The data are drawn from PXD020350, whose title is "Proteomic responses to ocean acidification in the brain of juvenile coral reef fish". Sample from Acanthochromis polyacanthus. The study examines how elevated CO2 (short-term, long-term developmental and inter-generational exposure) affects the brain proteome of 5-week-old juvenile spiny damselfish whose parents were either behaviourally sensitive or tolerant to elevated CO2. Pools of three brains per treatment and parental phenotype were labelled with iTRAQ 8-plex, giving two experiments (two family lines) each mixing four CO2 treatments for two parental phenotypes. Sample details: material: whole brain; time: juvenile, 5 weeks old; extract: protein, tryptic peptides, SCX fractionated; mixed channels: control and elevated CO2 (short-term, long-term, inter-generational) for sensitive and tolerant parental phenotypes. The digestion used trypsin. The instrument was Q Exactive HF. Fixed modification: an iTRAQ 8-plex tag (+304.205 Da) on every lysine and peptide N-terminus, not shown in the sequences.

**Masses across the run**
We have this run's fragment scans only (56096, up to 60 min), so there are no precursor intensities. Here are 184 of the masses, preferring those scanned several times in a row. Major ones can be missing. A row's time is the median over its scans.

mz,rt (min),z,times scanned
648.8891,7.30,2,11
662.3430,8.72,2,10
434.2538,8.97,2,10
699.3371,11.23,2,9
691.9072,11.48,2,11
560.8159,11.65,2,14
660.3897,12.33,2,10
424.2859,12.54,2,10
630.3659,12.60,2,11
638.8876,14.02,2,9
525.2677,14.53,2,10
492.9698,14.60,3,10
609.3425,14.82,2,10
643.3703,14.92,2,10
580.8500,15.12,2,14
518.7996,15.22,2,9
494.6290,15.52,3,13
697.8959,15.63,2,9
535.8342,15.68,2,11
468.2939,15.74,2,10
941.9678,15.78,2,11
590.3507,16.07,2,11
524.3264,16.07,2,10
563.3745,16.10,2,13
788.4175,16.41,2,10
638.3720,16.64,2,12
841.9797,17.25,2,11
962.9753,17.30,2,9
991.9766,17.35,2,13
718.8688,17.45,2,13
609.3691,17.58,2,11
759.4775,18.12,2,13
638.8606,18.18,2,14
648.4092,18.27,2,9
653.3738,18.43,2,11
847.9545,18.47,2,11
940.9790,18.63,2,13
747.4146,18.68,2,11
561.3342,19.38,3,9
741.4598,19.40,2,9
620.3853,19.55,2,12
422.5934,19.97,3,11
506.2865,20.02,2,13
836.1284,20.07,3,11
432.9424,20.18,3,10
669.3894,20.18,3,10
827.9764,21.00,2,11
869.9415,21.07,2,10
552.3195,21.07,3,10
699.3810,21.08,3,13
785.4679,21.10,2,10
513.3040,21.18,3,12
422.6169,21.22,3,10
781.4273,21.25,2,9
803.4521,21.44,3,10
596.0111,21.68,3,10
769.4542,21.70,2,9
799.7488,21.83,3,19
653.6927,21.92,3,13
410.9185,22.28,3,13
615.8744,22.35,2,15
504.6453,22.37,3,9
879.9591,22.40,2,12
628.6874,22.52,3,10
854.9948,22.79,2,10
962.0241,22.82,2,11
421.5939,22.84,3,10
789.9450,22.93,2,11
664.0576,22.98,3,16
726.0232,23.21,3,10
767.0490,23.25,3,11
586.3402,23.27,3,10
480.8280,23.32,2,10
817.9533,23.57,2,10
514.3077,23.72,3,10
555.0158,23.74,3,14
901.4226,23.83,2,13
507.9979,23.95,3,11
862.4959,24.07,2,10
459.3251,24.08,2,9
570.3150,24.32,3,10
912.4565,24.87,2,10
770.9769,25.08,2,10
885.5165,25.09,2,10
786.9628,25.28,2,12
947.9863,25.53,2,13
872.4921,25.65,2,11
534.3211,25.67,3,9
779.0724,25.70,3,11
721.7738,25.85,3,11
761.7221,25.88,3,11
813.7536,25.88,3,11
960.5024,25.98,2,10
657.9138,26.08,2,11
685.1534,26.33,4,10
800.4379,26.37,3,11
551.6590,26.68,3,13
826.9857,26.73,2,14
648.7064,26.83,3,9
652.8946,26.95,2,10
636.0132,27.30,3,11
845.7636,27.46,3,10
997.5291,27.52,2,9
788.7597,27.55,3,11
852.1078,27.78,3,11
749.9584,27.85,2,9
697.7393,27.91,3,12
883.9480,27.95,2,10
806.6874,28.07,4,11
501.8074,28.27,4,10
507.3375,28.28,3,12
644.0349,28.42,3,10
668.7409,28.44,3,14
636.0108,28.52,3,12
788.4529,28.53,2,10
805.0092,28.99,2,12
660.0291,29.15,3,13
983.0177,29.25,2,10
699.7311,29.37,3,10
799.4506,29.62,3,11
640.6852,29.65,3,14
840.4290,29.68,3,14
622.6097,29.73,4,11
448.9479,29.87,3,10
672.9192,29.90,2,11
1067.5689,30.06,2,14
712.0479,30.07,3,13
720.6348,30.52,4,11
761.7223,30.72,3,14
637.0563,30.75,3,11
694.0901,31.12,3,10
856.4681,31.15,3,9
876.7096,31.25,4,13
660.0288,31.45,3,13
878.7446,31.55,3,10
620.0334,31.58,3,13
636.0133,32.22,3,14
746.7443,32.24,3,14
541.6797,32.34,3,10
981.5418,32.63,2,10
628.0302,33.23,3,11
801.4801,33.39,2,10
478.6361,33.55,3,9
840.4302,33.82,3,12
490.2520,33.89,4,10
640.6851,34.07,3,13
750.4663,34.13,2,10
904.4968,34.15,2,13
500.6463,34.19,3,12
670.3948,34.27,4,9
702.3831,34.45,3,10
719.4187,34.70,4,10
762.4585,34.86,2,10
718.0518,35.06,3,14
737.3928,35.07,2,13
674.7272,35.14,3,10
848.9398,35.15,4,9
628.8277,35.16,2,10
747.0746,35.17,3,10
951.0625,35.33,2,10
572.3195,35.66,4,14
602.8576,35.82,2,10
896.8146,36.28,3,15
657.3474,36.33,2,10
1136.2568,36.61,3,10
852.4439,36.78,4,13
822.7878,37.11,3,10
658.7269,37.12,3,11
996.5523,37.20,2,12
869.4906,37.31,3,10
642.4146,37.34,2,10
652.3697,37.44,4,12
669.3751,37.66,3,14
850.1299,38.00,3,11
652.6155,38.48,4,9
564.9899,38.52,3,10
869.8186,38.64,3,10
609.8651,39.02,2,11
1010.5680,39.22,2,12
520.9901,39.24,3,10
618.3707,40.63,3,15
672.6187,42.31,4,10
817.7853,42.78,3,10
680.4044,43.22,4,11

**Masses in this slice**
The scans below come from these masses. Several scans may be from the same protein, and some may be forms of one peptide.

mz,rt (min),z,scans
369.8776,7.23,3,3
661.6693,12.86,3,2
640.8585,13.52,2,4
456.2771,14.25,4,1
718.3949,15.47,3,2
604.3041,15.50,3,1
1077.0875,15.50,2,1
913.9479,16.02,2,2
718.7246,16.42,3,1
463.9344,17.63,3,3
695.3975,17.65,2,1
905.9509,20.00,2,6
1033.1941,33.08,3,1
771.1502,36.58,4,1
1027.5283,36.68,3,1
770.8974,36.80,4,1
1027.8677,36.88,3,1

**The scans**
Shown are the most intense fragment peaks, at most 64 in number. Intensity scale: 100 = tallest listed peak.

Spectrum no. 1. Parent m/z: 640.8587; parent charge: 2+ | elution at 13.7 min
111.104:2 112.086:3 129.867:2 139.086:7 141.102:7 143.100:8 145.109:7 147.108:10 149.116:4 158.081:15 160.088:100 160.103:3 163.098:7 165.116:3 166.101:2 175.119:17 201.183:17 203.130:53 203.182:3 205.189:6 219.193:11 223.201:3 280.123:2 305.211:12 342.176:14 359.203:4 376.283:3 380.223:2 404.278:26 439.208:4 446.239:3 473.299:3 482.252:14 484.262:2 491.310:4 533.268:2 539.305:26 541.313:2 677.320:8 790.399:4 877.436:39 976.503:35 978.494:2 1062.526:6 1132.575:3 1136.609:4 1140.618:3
Fragment matches:
imm. R-NH3: 112.086
y(1): 175.119
cleaved tag: 305.211
y(3)-NH3: 342.176
y(3): 359.203
a(1): 376.283
b(1): 404.278
y(4): 446.239
b(2)-H2O: 473.299
b(2): 491.310
y(5): 533.268
y(7): 677.320
y(8): 790.399
y(9): 877.436
Putative peptide: VSLGSSSPSR (high, 99%)
From: Neuronal intermediate filament family member 1 (A0A3Q1FXX1)

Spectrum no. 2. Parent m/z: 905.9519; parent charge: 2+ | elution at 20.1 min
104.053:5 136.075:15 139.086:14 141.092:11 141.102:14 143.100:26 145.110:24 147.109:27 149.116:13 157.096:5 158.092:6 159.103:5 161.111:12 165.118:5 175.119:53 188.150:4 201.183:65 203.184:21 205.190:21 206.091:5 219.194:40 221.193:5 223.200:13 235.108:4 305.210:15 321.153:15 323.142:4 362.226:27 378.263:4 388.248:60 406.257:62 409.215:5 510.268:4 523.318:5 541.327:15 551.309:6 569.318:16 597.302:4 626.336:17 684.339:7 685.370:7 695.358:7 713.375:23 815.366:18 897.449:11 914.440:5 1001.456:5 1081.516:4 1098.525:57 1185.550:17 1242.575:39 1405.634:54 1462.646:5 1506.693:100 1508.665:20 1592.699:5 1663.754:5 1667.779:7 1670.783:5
Fragment matches:
imm. M: 104.053
imm. Y: 136.075
y(1)-NH3: 158.092
y(1): 175.119
int AY: 235.108
cleaved tag: 305.210
y(2)-NH3: 321.153
a(1): 378.263
b(1): 406.257
y(3): 409.215
y(4): 510.268
a(2): 541.327
b(2)-H2O: 551.309
b(2): 569.318
y(5): 597.302
b(3): 626.336
y(6): 684.339
b(4)-H2O: 695.358
b(4): 713.375
y(7): 815.366
b(6): 897.449
y(8): 914.440
y(9): 1001.456
y(10)-NH3: 1081.516
y(10): 1098.525
y(11): 1185.550
y(12): 1242.575
y(13): 1405.634
Putative peptide: TYGSPSVMSSTAYR (high, 99%)
From: Neuronal intermediate filament family member 1 (A0A3Q1FXX1)

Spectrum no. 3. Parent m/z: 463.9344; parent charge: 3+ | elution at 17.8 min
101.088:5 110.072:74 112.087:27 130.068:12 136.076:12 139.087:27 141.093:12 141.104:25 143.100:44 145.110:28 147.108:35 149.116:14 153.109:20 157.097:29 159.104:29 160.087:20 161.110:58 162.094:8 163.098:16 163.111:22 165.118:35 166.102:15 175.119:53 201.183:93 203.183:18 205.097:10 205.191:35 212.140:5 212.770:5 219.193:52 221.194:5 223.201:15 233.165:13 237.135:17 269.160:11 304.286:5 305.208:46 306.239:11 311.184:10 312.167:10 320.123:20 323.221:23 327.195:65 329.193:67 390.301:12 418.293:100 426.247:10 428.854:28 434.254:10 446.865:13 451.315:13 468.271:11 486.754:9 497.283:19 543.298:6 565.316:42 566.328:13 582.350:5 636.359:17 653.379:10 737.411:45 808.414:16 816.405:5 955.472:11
Fragment matches:
imm. R-NH3: 112.087
y(1): 175.119
y(3)-H2O: 311.184
y(3)-NH3: 312.167
int FGD: 320.123
y(6)²⁺: 327.195
y(3): 329.193
a(1): 390.301
b(1): 418.293
y(4)-NH3: 468.271
y(9)²⁺: 486.754
y(5)-NH3: 565.316
y(5): 582.350
y(6)-NH3: 636.359
y(6): 653.379
b(4): 737.411
y(8)-NH3: 808.414
y(9)-NH3: 955.472
Putative peptide: IFGDAPRPGR (high, 99%)
From: Neuronal intermediate filament family member 1 (A0A3Q1FXX1)

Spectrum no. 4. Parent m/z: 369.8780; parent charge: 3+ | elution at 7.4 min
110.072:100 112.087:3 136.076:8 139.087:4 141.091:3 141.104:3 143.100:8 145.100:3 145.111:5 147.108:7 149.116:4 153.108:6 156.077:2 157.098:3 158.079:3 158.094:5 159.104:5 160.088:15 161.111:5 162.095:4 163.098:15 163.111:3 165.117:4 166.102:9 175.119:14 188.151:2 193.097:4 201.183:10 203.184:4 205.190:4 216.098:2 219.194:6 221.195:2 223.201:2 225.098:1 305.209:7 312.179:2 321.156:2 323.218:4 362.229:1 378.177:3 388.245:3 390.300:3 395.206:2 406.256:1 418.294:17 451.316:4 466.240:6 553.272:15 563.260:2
Fragment matches:
imm. H: 110.072
imm. R-NH3: 112.087
imm. Y: 136.076
y(1)-NH3: 158.094
y(1): 175.119
int SAG: 216.098
int HS: 225.098
y(2)-NH3: 321.156
y(3)-NH3: 378.177
a(1): 390.300
y(3): 395.206
b(1): 418.294
y(4): 466.240
y(5): 553.272
Putative peptide: LHSAGYR (high, 99%)
From: Neuronal intermediate filament family member 1 (A0A3Q1FXX1)

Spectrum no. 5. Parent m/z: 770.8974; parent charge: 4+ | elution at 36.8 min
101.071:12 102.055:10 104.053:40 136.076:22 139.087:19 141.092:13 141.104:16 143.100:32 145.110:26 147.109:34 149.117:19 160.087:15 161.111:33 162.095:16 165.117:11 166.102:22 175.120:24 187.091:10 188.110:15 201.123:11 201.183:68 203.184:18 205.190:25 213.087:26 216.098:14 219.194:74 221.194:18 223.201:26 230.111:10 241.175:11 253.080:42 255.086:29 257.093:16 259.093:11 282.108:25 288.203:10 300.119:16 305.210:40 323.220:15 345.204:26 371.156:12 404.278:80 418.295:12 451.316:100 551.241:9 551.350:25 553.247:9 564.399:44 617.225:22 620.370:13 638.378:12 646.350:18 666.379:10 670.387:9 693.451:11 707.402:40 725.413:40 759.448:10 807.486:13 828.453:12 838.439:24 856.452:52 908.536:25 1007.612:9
Fragment matches:
imm. Q: 101.071
imm. E: 102.055
imm. M: 104.053
int PDS-H2O: 282.108
int PDS: 300.119
cleaved tag: 305.210
int PDSA: 371.156
b(1): 404.278
y(1): 451.316
b(2): 551.350
y(2): 564.399
int PDSAMD: 617.225
b(3)-H2O: 620.370
b(3): 638.378
y(3): 693.451
b(4)-H2O: 707.402
b(4): 725.413
y(4): 807.486
a(5): 828.453
b(5)-H2O: 838.439
b(5): 856.452
y(5): 908.536
y(6): 1007.612
Putative peptide: VFSSMPDSAMDLTQSTAVTNELK (high, 99%)
From: Neuronal intermediate filament family member 1 (A0A3Q1FXX1)

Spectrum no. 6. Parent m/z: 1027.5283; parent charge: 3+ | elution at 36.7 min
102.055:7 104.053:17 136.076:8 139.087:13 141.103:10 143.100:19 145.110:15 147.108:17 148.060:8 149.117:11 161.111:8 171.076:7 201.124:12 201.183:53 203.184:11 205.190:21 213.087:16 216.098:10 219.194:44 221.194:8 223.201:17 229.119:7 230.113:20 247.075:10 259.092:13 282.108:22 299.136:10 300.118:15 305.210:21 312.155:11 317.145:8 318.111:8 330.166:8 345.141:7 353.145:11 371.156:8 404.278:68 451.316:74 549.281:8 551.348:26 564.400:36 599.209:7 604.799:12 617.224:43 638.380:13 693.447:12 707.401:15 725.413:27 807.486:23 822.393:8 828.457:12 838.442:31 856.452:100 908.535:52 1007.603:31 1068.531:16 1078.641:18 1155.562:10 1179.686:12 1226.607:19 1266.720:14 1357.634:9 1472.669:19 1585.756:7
The same neutral mass as scan 5, in a different charge state and at about the same time. The peaks in common include that scan's b(4), b(5), y(1), y(2), y(3), y(4), y(5) and y(6).
Fragment matches:
imm. E: 102.055
imm. M: 104.053
int VT: 201.124
int PD: 213.087
int QS: 216.098
int DL: 229.119
int TQ: 230.113
int MD: 247.075
int PDS-H2O: 282.108
int TQS-H2O: 299.136
int PDS: 300.118
cleaved tag: 305.210
int DLT-H2O: 312.155
int TQS: 317.145
int AMD: 318.111
int DLT: 330.166
int TNE: 345.141
int PDSA: 371.156
b(1): 404.278
y(1): 451.316
b(2): 551.348
y(2): 564.400
int PDSAMD: 617.224
b(3): 638.380
y(3): 693.447
b(4)-H2O: 707.401
b(4): 725.413
y(4): 807.486
a(5): 828.457
b(5)-H2O: 838.442
b(5): 856.452
y(5): 908.535
y(6): 1007.603
b(7): 1068.531
y(7): 1078.641
b(8): 1155.562
y(8): 1179.686
b(9): 1226.607
y(9): 1266.720
b(10): 1357.634
b(11): 1472.669
b(12): 1585.756
Putative peptide: VFSSMPDSAMDLTQSTAVTNELK (high, 99%)
From: Neuronal intermediate filament family member 1 (A0A3Q1FXX1)

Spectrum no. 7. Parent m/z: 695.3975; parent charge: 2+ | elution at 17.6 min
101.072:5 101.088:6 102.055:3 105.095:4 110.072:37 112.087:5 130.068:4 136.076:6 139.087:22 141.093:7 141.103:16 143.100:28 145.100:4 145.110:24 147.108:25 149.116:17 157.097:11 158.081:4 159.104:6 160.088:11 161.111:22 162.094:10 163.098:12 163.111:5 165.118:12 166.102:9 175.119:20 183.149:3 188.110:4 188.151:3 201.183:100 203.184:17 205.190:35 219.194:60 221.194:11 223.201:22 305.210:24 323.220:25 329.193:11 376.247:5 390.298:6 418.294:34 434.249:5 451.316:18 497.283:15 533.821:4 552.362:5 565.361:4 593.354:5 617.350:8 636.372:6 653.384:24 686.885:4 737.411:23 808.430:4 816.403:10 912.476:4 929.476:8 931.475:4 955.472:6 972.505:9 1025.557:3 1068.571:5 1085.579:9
Same neutral mass as scan 3, in a different charge state and at about the same time. Recurring here: that scan's b(1), b(4), y(1), y(3) and y(6).
Fragment matches:
imm. R-NH3: 112.087
y(1): 175.119
cleaved tag: 305.210
y(3): 329.193
a(1): 390.298
b(1): 418.294
b(2): 565.361
y(6): 653.384
precursor-NH3²⁺: 686.885
b(4): 737.411
y(9)-NH3: 955.472
y(9): 972.505
Putative peptide: IFGDAPRPGR (high, 99%)
From: Neuronal intermediate filament family member 1 (A0A3Q1FXX1)

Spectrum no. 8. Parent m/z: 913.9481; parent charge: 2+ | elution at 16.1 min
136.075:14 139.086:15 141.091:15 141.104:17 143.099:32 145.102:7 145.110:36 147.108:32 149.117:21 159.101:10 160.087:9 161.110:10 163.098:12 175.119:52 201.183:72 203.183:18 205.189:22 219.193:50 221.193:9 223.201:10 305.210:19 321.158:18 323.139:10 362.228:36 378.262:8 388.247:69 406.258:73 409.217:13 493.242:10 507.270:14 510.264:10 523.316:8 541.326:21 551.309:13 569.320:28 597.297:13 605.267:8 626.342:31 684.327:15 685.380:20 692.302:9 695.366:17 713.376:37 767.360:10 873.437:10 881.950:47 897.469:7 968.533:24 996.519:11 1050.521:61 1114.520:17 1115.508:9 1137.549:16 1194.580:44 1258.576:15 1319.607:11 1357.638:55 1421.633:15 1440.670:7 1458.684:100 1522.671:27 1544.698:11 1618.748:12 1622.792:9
Relative to scan 2, the neutral mass is about 15.99 Da heavier. Shared peaks include that scan's b(3), b(4), b(6), y(1), y(3), y(4), y(5) and y(6). Moved by the same mass: scan 2's y(10) to 1114.520, y(12) to 1258.576, y(13) to 1421.633.
Fragment matches:
imm. Y: 136.075
y(1): 175.119
cleaved tag: 305.210
y(2)-NH3: 321.158
a(1): 378.262
b(1): 406.258
y(3): 409.217
y(4)-NH3: 493.242
y(4): 510.264
a(2): 541.326
b(2)-H2O: 551.309
b(2): 569.320
y(5): 597.297
b(3): 626.342
y(6): 684.327
a(4): 685.380
b(4)-H2O: 695.366
b(4): 713.376
y(7)-CH4SO: 767.360
precursor-CH4SO²⁺: 881.950
b(6): 897.469
a(7): 968.533
b(7): 996.519
y(10)-CH4SO: 1050.521
y(10): 1114.520
y(11)-CH4SO: 1137.549
y(12): 1258.576
y(13)-CH4SO: 1357.638
y(13): 1421.633
Putative peptide: TYGSPSVM[+15.9949]SSTAYR (high, 99%)
From: Neuronal intermediate filament family member 1 (A0A3Q1FXX1)

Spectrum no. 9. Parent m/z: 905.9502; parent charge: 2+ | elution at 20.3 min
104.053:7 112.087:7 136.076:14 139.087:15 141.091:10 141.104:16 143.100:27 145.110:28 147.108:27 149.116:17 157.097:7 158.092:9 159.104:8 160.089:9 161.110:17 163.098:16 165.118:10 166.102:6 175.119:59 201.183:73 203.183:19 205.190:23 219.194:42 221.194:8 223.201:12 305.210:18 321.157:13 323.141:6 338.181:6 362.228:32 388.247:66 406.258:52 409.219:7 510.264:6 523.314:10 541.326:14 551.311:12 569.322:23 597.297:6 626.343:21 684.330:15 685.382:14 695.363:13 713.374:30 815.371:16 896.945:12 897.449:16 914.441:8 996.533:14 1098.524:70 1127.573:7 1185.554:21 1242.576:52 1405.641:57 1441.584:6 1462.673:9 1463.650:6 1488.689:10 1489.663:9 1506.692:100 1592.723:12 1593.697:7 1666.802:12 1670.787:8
The same precursor as scan 2 and at about the same time. The peaks in common include scan 2's y(5), y(6), y(7), y(8), y(10), y(11), y(12) and y(13).
Fragment matches:
imm. M: 104.053
imm. R-NH3: 112.087
imm. Y: 136.076
y(1)-NH3: 158.092
y(1): 175.119
cleaved tag: 305.210
y(2)-NH3: 321.157
y(2): 338.181
b(1): 406.258
y(3): 409.219
y(4): 510.264
a(2): 541.326
b(2)-H2O: 551.311
b(2): 569.322
y(5): 597.297
b(3): 626.343
y(6): 684.330
a(4): 685.382
b(4)-H2O: 695.363
b(4): 713.374
y(7): 815.371
precursor-H2O²⁺: 896.945
b(6): 897.449
y(8): 914.441
b(7): 996.533
y(10): 1098.524
b(8): 1127.573
y(11): 1185.554
y(12): 1242.576
y(13): 1405.641
Putative peptide: TYGSPSVMSSTAYR (high, 99%)
From: Neuronal intermediate filament family member 1 (A0A3Q1FXX1)

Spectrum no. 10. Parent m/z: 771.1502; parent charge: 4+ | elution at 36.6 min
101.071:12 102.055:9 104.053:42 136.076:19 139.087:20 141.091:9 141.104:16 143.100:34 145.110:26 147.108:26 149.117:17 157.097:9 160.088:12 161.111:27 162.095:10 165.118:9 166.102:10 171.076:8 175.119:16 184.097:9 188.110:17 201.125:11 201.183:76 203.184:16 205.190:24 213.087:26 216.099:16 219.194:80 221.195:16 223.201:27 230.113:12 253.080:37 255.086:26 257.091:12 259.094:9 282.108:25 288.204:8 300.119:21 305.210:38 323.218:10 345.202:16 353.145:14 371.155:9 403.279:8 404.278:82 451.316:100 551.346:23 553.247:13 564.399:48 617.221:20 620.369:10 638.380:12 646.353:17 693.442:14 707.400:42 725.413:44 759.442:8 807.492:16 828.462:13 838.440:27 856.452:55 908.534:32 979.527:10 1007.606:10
Fragment matches:
imm. Q: 101.071
imm. E: 102.055
imm. M: 104.053
int PDS-H2O: 282.108
int PDS: 300.119
cleaved tag: 305.210
int PDSA: 371.155
b(1): 404.278
y(1): 451.316
b(2): 551.346
y(2): 564.399
int PDSAMD: 617.221
b(3)-H2O: 620.369
b(3): 638.380
y(3): 693.442
b(4)-H2O: 707.400
b(4): 725.413
y(4): 807.492
a(5): 828.462
b(5)-H2O: 838.440
b(5): 856.452
y(5): 908.534
y(6): 1007.606
Putative peptide: VFSSMPDSAMDLTQSTAVTNELK isolated at M+1 (high, 98%)
From: Neuronal intermediate filament family member 1 (A0A3Q1FXX1)

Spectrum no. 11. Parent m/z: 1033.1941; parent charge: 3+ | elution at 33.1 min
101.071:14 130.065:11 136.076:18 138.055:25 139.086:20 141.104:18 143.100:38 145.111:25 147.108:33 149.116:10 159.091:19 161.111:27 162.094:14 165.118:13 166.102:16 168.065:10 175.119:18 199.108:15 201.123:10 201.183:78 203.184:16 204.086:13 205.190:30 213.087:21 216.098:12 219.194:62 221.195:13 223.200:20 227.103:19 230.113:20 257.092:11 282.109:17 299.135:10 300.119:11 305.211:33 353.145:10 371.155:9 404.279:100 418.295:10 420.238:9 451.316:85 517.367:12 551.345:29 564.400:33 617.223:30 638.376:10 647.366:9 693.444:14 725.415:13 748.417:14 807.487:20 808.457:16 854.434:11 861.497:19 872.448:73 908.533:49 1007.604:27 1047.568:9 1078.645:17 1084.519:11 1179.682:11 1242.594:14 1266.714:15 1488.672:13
Fragment matches:
imm. Q: 101.071
int PDS-H2O: 282.109
int PDS: 300.119
cleaved tag: 305.211
int PDSA: 371.155
b(1): 404.279
y(1): 451.316
b(2): 551.345
y(2): 564.400
int PDSAMD: 617.223
b(3): 638.376
y(3): 693.444
b(4): 725.415
y(11)²⁺: 748.417
y(4): 807.487
b(5)-H2O: 854.434
b(5): 872.448
y(5): 908.533
y(6): 1007.604
y(7): 1078.645
b(7): 1084.519
y(8): 1179.682
b(9): 1242.594
y(9): 1266.714
b(11): 1488.672
Putative peptide: VFSSM[+15.9949]PDSAMDLTQSTAVTNELK isolated at M+1 (high, 98%)
From: Neuronal intermediate filament family member 1 (A0A3Q1FXX1)

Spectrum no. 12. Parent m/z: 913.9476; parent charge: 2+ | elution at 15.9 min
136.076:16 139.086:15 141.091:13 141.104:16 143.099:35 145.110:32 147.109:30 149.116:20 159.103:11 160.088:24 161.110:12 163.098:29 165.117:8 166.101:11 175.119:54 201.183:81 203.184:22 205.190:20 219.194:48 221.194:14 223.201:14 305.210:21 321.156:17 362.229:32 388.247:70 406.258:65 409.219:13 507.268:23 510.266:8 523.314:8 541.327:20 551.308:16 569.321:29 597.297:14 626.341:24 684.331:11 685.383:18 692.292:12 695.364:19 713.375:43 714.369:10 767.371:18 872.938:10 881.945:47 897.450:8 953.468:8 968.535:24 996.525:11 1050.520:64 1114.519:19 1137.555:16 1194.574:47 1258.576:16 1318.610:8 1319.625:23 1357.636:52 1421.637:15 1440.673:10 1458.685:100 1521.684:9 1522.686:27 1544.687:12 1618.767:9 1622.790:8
The same precursor as scan 8 and at about the same time. The peaks in common include scan 8's y(1), y(3), y(4), y(5), y(6), y(10), y(12) and y(13).
Fragment matches:
imm. Y: 136.076
y(1): 175.119
cleaved tag: 305.210
y(2)-NH3: 321.156
b(1): 406.258
y(3): 409.219
y(4): 510.266
a(2): 541.327
b(2)-H2O: 551.308
b(2): 569.321
y(5): 597.297
b(3): 626.341
y(6): 684.331
a(4): 685.383
b(4)-H2O: 695.364
b(4): 713.375
y(7)-CH4SO: 767.371
precursor-CH4SO²⁺: 881.945
b(6): 897.450
y(9)-CH4SO: 953.468
a(7): 968.535
b(7): 996.525
y(10)-CH4SO: 1050.520
y(10): 1114.519
y(11)-CH4SO: 1137.555
y(12)-CH4SO: 1194.574
y(12): 1258.576
y(13)-CH4SO: 1357.636
y(13): 1421.637
Putative peptide: TYGSPSVM[+15.9949]SSTAYR (high, 99%)
From: Neuronal intermediate filament family member 1 (A0A3Q1FXX1)

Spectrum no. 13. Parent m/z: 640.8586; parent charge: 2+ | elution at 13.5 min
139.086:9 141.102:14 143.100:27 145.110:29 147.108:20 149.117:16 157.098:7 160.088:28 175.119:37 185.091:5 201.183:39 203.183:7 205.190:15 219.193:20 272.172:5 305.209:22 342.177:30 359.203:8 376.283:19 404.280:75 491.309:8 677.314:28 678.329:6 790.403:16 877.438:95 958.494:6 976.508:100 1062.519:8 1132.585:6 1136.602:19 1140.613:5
The same precursor as scan 1 and at about the same time. Shared peaks include that scan's b(1), b(2), y(1), y(3), y(7), y(8) and y(9).
Fragment matches:
int SP-CO: 157.098
y(1): 175.119
int SP: 185.091
cleaved tag: 305.209
y(3)-NH3: 342.177
y(3): 359.203
a(1): 376.283
b(1): 404.280
b(2): 491.309
y(7): 677.314
y(8): 790.403
y(9): 877.438
Putative peptide: VSLGSSSPSR (high, 99%)
From: Neuronal intermediate filament family member 1 (A0A3Q1FXX1)

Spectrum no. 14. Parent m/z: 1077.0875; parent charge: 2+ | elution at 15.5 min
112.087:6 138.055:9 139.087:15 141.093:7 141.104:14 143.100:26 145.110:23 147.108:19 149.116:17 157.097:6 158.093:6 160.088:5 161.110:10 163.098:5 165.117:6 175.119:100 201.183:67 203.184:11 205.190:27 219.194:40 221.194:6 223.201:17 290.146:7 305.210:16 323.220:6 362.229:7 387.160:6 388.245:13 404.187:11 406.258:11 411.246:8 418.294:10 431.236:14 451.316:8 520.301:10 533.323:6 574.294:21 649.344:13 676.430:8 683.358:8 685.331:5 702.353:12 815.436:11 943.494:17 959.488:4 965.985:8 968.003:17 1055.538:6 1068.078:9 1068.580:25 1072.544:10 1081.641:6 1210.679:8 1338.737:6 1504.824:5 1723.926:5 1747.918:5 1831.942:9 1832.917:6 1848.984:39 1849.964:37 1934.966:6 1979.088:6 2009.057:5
Fragment matches:
imm. R-NH3: 112.087
y(1)-NH3: 158.093
y(1): 175.119
y(2): 290.146
cleaved tag: 305.210
y(3)-NH3: 387.160
y(3): 404.187
b(1): 406.258
b(2): 520.301
y(5): 574.294
b(3): 649.344
y(6)-NH3: 685.331
y(6): 702.353
y(7): 815.436
y(8): 943.494
precursor-H2O²⁺: 1068.078
precursor-NH3²⁺: 1068.580
y(9): 1072.544
b(4): 1081.641
b(5): 1210.679
b(6): 1338.737
y(10): 1504.824
y(12): 1747.918
b(12): 1979.088
Putative peptide: TNEKEQLQGLNDR (high, 99%)
From: Neuronal intermediate filament family member 1 (A0A3Q1FXX1)

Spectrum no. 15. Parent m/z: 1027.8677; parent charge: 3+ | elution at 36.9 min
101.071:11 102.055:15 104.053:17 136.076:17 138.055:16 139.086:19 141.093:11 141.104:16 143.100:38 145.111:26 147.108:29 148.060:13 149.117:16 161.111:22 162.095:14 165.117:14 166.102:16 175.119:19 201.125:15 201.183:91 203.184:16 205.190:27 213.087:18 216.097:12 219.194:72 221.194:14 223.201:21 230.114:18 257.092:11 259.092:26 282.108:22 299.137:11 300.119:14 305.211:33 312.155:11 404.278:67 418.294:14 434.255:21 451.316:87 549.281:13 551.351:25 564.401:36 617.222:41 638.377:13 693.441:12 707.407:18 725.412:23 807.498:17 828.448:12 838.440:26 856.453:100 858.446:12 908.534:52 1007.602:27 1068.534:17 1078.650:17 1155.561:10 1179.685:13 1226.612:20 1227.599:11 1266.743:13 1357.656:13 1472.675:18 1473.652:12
Fragment matches:
imm. Q: 101.071
imm. E: 102.055
imm. M: 104.053
int VT: 201.125
int PD: 213.087
int QS: 216.097
int TQ: 230.114
int PDS-H2O: 282.108
int PDS: 300.119
cleaved tag: 305.211
b(1): 404.278
y(1): 451.316
b(2): 551.351
y(2): 564.401
int PDSAMD: 617.222
b(3): 638.377
y(3): 693.441
b(4)-H2O: 707.407
b(4): 725.412
y(4): 807.498
b(5)-H2O: 838.440
b(5): 856.453
y(5): 908.534
y(6): 1007.602
b(7): 1068.534
y(7): 1078.650
b(8): 1155.561
y(8): 1179.685
b(9): 1226.612
y(9): 1266.743
b(10): 1357.656
b(11): 1472.675
Putative peptide: VFSSMPDSAMDLTQSTAVTNELK isolated at M+1 (high, 98%)
From: Neuronal intermediate filament family member 1 (A0A3Q1FXX1)

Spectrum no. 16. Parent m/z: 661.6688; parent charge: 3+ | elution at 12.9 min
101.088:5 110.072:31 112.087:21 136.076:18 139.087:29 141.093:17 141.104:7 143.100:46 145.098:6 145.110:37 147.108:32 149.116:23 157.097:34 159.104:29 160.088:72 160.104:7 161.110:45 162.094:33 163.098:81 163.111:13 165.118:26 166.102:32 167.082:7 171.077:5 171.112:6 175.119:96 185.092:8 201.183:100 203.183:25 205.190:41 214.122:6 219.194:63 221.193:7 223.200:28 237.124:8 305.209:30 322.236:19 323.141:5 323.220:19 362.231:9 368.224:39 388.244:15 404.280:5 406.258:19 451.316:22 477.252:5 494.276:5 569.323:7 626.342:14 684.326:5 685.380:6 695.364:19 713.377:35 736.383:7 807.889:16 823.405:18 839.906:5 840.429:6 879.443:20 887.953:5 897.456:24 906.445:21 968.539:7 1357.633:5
Relative to scan 8, the neutral mass is about 156.10 Da heavier. The peaks in common include scan 8's b(1), b(2), b(3), b(4), b(6) and y(1). Shifted by that mass: scan 8's y(6) to 840.429 (y(7) here).
Fragment matches:
imm. R-NH3: 112.087
imm. Y: 136.076
y(1): 175.119
cleaved tag: 305.209
b(1): 406.258
y(3)-NH3: 477.252
y(3): 494.276
b(2): 569.323
b(3): 626.342
a(4): 685.380
b(4)-H2O: 695.364
b(4): 713.377
y(6)-NH3: 736.383
y(7)-NH3: 823.405
y(7): 840.429
b(6)-H2O: 879.443
b(6): 897.456
y(12): 1357.633
Putative peptide: TYGSPSVM[+15.9949]SSTAYRR (high, 99%)
From: Neuronal intermediate filament family member 1 (A0A3Q1FXX1)

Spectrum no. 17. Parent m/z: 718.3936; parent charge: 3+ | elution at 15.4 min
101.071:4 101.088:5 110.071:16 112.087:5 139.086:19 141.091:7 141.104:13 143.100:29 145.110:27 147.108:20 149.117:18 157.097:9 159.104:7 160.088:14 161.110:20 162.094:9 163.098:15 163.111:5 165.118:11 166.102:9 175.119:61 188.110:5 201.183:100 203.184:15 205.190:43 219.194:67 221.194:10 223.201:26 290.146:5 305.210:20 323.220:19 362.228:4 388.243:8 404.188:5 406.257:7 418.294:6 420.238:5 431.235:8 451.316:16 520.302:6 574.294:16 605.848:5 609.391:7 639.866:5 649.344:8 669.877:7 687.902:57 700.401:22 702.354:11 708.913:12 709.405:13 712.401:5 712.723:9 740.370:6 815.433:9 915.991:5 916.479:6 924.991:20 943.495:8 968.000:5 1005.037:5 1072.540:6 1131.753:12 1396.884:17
The same neutral mass as scan 14, in a different charge state and at about the same time. Recurring here: that scan's y(1), y(2), y(3), y(5), y(6), y(7), y(8) and y(9).
Fragment matches:
imm. Q: 101.071
imm. R-NH3: 112.087
y(1): 175.119
y(2): 290.146
cleaved tag: 305.210
y(3): 404.188
b(1): 406.257
b(2): 520.302
y(5): 574.294
b(5)²⁺: 605.848
b(3): 649.344
b(6)²⁺: 669.877
y(6): 702.354
precursor-NH3³⁺: 712.723
y(7): 815.433
y(8): 943.495
y(9): 1072.540
Putative peptide: TNEKEQLQGLNDR (high, 99%)
From: Neuronal intermediate filament family member 1 (A0A3Q1FXX1)

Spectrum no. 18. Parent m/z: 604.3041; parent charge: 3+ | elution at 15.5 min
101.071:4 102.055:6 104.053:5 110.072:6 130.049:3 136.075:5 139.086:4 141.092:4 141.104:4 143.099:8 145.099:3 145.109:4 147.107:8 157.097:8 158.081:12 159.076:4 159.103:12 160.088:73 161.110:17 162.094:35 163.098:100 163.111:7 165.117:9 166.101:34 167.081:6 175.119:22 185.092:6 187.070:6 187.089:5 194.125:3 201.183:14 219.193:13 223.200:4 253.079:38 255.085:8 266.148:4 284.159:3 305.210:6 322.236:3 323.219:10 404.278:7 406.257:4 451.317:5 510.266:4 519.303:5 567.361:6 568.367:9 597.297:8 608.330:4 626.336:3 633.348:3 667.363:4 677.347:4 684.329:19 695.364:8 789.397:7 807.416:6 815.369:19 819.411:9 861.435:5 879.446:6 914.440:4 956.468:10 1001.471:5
Same neutral mass as scan 2, at another charge, but 5 min earlier. The peaks in common include that scan's b(3), y(1), y(4), y(5), y(6), y(7), y(8) and y(9).
Fragment matches:
imm. M: 104.053
imm. Y: 136.075
y(1): 175.119
cleaved tag: 305.210
b(1): 406.257
y(4): 510.266
y(5): 597.297
b(3)-H2O: 608.330
b(3): 626.336
y(6): 684.329
b(4)-H2O: 695.364
y(7): 815.369
b(6)-H2O: 879.446
y(8): 914.440
y(9): 1001.471
Putative peptide: TYGSPSVMSSTAYR (high, 99%)
From: Neuronal intermediate filament family member 1 (A0A3Q1FXX1)

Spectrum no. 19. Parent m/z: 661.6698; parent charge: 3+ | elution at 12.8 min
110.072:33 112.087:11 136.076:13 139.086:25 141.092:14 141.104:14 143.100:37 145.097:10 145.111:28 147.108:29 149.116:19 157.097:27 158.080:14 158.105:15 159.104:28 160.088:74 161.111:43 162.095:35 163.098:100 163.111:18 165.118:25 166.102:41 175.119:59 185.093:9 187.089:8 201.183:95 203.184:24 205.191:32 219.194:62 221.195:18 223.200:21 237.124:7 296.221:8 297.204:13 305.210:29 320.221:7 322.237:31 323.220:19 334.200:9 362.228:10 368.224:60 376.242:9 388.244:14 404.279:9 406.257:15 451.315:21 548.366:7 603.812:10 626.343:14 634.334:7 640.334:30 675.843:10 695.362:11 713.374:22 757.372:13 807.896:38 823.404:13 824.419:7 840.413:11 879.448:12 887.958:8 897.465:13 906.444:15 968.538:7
The same precursor as scan 16 and at about the same time. Recurring here: that scan's b(1), b(3), b(4), b(6) and y(1).
Fragment matches:
imm. R-NH3: 112.087
imm. Y: 136.076
y(1): 175.119
cleaved tag: 305.210
b(1): 406.257
b(3): 626.343
precursor-CH4SO³⁺: 640.334
b(4)-H2O: 695.362
b(4): 713.374
y(7)-NH3: 823.404
b(6)-H2O: 879.448
b(6): 897.465
Putative peptide: TYGSPSVM[+15.9949]SSTAYRR (fairly high, 90%)
From: Neuronal intermediate filament family member 1 (A0A3Q1FXX1)

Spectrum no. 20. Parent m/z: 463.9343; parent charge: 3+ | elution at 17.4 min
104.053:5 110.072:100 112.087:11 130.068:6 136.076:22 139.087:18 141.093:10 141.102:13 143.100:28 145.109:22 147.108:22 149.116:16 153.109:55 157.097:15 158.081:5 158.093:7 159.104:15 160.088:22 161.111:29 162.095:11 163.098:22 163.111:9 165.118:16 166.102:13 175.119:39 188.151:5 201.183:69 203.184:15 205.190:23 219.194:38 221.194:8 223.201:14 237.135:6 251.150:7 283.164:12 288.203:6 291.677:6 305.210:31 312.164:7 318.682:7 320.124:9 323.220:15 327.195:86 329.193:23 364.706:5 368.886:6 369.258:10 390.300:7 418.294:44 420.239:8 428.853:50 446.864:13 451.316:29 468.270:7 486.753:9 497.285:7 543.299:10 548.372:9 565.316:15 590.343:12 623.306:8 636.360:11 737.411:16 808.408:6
Same precursor as scan 3 and at about the same time. The peaks in common include that scan's b(1), b(4), y(1), y(3), y(6)²⁺ and y(9)²⁺.
Fragment matches:
imm. R-NH3: 112.087
y(1)-NH3: 158.093
y(1): 175.119
y(5)-NH3²⁺: 283.164
y(5)²⁺: 291.677
cleaved tag: 305.210
y(3)-NH3: 312.164
y(6)-NH3²⁺: 318.682
int FGD: 320.124
y(6)²⁺: 327.195
y(3): 329.193
a(1): 390.300
b(1): 418.294
y(4)-NH3: 468.270
y(9)²⁺: 486.753
y(5)-NH3: 565.316
y(6)-NH3: 636.360
b(4): 737.411
y(8)-NH3: 808.408
Putative peptide: IFGDAPRPGR (high, 99%)
From: Neuronal intermediate filament family member 1 (A0A3Q1FXX1)

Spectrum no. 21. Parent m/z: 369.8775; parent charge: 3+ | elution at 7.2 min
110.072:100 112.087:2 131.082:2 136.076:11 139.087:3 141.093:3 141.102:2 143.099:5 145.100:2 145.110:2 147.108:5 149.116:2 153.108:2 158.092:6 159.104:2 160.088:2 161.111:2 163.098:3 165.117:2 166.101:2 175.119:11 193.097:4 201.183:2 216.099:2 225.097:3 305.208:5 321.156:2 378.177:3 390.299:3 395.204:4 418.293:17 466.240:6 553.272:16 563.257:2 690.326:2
Same precursor as scan 4 and at about the same time. Shared peaks include that scan's b(1), y(1), y(3), y(4) and y(5).
Fragment matches:
imm. H: 110.072
imm. R-NH3: 112.087
imm. Y: 136.076
y(1)-NH3: 158.092
y(1): 175.119
int SAG: 216.099
int HS: 225.097
y(2)-NH3: 321.156
y(3)-NH3: 378.177
a(1): 390.299
y(3): 395.204
b(1): 418.293
y(4): 466.240
y(5): 553.272
y(6): 690.326
Putative peptide: LHSAGYR (high, 99%)
From: Neuronal intermediate filament family member 1 (A0A3Q1FXX1)

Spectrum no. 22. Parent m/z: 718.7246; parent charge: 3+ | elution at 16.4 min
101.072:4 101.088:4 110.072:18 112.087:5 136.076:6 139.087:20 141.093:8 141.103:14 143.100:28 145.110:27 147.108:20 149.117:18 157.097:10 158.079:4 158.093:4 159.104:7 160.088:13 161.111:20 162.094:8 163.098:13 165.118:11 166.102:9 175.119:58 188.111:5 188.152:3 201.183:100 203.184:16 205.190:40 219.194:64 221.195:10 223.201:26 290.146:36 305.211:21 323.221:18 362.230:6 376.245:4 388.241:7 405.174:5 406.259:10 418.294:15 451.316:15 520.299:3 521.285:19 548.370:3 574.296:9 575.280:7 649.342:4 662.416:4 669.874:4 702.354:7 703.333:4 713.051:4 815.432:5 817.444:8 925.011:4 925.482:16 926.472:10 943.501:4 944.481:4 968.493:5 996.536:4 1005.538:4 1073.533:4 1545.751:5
Relative to scan 14, this peptide measures about 0.99 Da heavier. Recurring here: scan 14's b(1), b(2), b(3), y(1) and y(2). Shifted by that mass: scan 14's y(3) to 405.174, y(5) to 575.280, y(6) to 703.333, y(8) to 944.481, y(9) to 1073.533.
Fragment matches:
imm. Q: 101.072
imm. R-NH3: 112.087
y(1)-NH3: 158.093
y(1): 175.119
y(2): 290.146
cleaved tag: 305.211
y(3): 405.174
b(1): 406.259
b(2): 520.299
y(5): 575.280
b(3): 649.342
b(6)²⁺: 669.874
y(6): 703.333
precursor-NH3³⁺: 713.051
y(8)-H2O: 926.472
y(8): 944.481
y(9): 1073.533
Putative peptide: TNEKEQLQGLN[+0.9840]DR (fairly high, 85%); else TNEKEQLQGLNDR isolated at M+1 (very low, 10%)
From: Neuronal intermediate filament family member 1 (A0A3Q1FXX1)

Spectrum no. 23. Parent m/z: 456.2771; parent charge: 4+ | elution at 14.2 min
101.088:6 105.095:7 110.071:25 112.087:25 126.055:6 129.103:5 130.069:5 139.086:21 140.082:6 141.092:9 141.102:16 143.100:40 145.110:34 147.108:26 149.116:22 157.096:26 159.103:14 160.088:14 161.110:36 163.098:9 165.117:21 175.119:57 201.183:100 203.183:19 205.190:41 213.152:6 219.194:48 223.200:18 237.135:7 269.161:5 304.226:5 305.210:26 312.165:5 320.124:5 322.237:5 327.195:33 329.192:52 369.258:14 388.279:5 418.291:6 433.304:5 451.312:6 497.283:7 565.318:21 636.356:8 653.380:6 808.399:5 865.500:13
Compared with scan 3, this peptide measures about 432.30 Da heavier. Shared peaks include that scan's y(1), y(3), y(6) and y(6)²⁺.
Fragment matches:
imm. R-NH3: 112.087
y(1): 175.119
cleaved tag: 305.210
y(3)-NH3: 312.165
int FGD: 320.124
y(6)²⁺: 327.195
y(3): 329.192
b(1)²⁺: 369.258
y(5)-NH3: 565.318
y(6)-NH3: 636.356
y(6): 653.380
y(8)-NH3: 808.399
Putative peptide: KIFGDAPRPGR (medium, 80%)
From: Neuronal intermediate filament family member 1 (A0A3Q1FXX1), if the peptide is right

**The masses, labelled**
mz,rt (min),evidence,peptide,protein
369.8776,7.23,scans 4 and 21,LHSAGYR,Neuronal intermediate filament family member 1 (A0A3Q1FXX1)
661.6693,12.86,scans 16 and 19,TYGSPSVM[+15.9949]SSTAYRR,Neuronal intermediate filament family member 1 (A0A3Q1FXX1)
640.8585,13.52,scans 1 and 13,VSLGSSSPSR,Neuronal intermediate filament family member 1 (A0A3Q1FXX1)
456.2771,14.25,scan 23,KIFGDAPRPGR (uncertain),"Neuronal intermediate filament family member 1 (A0A3Q1FXX1), if the peptide is right"
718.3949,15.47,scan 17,TNEKEQLQGLNDR,Neuronal intermediate filament family member 1 (A0A3Q1FXX1)
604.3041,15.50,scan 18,TYGSPSVMSSTAYR,Neuronal intermediate filament family member 1 (A0A3Q1FXX1)
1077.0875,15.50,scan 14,TNEKEQLQGLNDR,Neuronal intermediate filament family member 1 (A0A3Q1FXX1)
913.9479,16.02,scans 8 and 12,TYGSPSVM[+15.9949]SSTAYR,Neuronal intermediate filament family member 1 (A0A3Q1FXX1)
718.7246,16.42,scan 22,TNEKEQLQGLN[+0.9840]DR (modification uncertain),Neuronal intermediate filament family member 1 (A0A3Q1FXX1)
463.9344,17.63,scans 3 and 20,IFGDAPRPGR,Neuronal intermediate filament family member 1 (A0A3Q1FXX1)
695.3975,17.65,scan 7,IFGDAPRPGR,Neuronal intermediate filament family member 1 (A0A3Q1FXX1)
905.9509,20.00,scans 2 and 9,TYGSPSVMSSTAYR,Neuronal intermediate filament family member 1 (A0A3Q1FXX1)
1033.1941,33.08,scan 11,VFSSM[+15.9949]PDSAMDLTQSTAVTNELK isolated at M+1,Neuronal intermediate filament family member 1 (A0A3Q1FXX1)
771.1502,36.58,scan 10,VFSSMPDSAMDLTQSTAVTNELK isolated at M+1,Neuronal intermediate filament family member 1 (A0A3Q1FXX1)
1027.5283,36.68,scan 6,VFSSMPDSAMDLTQSTAVTNELK,Neuronal intermediate filament family member 1 (A0A3Q1FXX1)
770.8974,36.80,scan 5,VFSSMPDSAMDLTQSTAVTNELK,Neuronal intermediate filament family member 1 (A0A3Q1FXX1)
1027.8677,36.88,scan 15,VFSSMPDSAMDLTQSTAVTNELK isolated at M+1,Neuronal intermediate filament family member 1 (A0A3Q1FXX1)

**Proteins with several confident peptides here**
- Scans 1, 2, 3, 4, 5, 6, 7, 8, 9, 10, 11, 12, 13, 14, 15, 16, 17, 18, 19, 20, 21 and 22: 7 peptides of Neuronal intermediate filament family member 1 (A0A3Q1FXX1). These scans cover residues 16-42, 47-61, 68-90 and 94-106 of its 524 residues. Scan 23 may belong here too.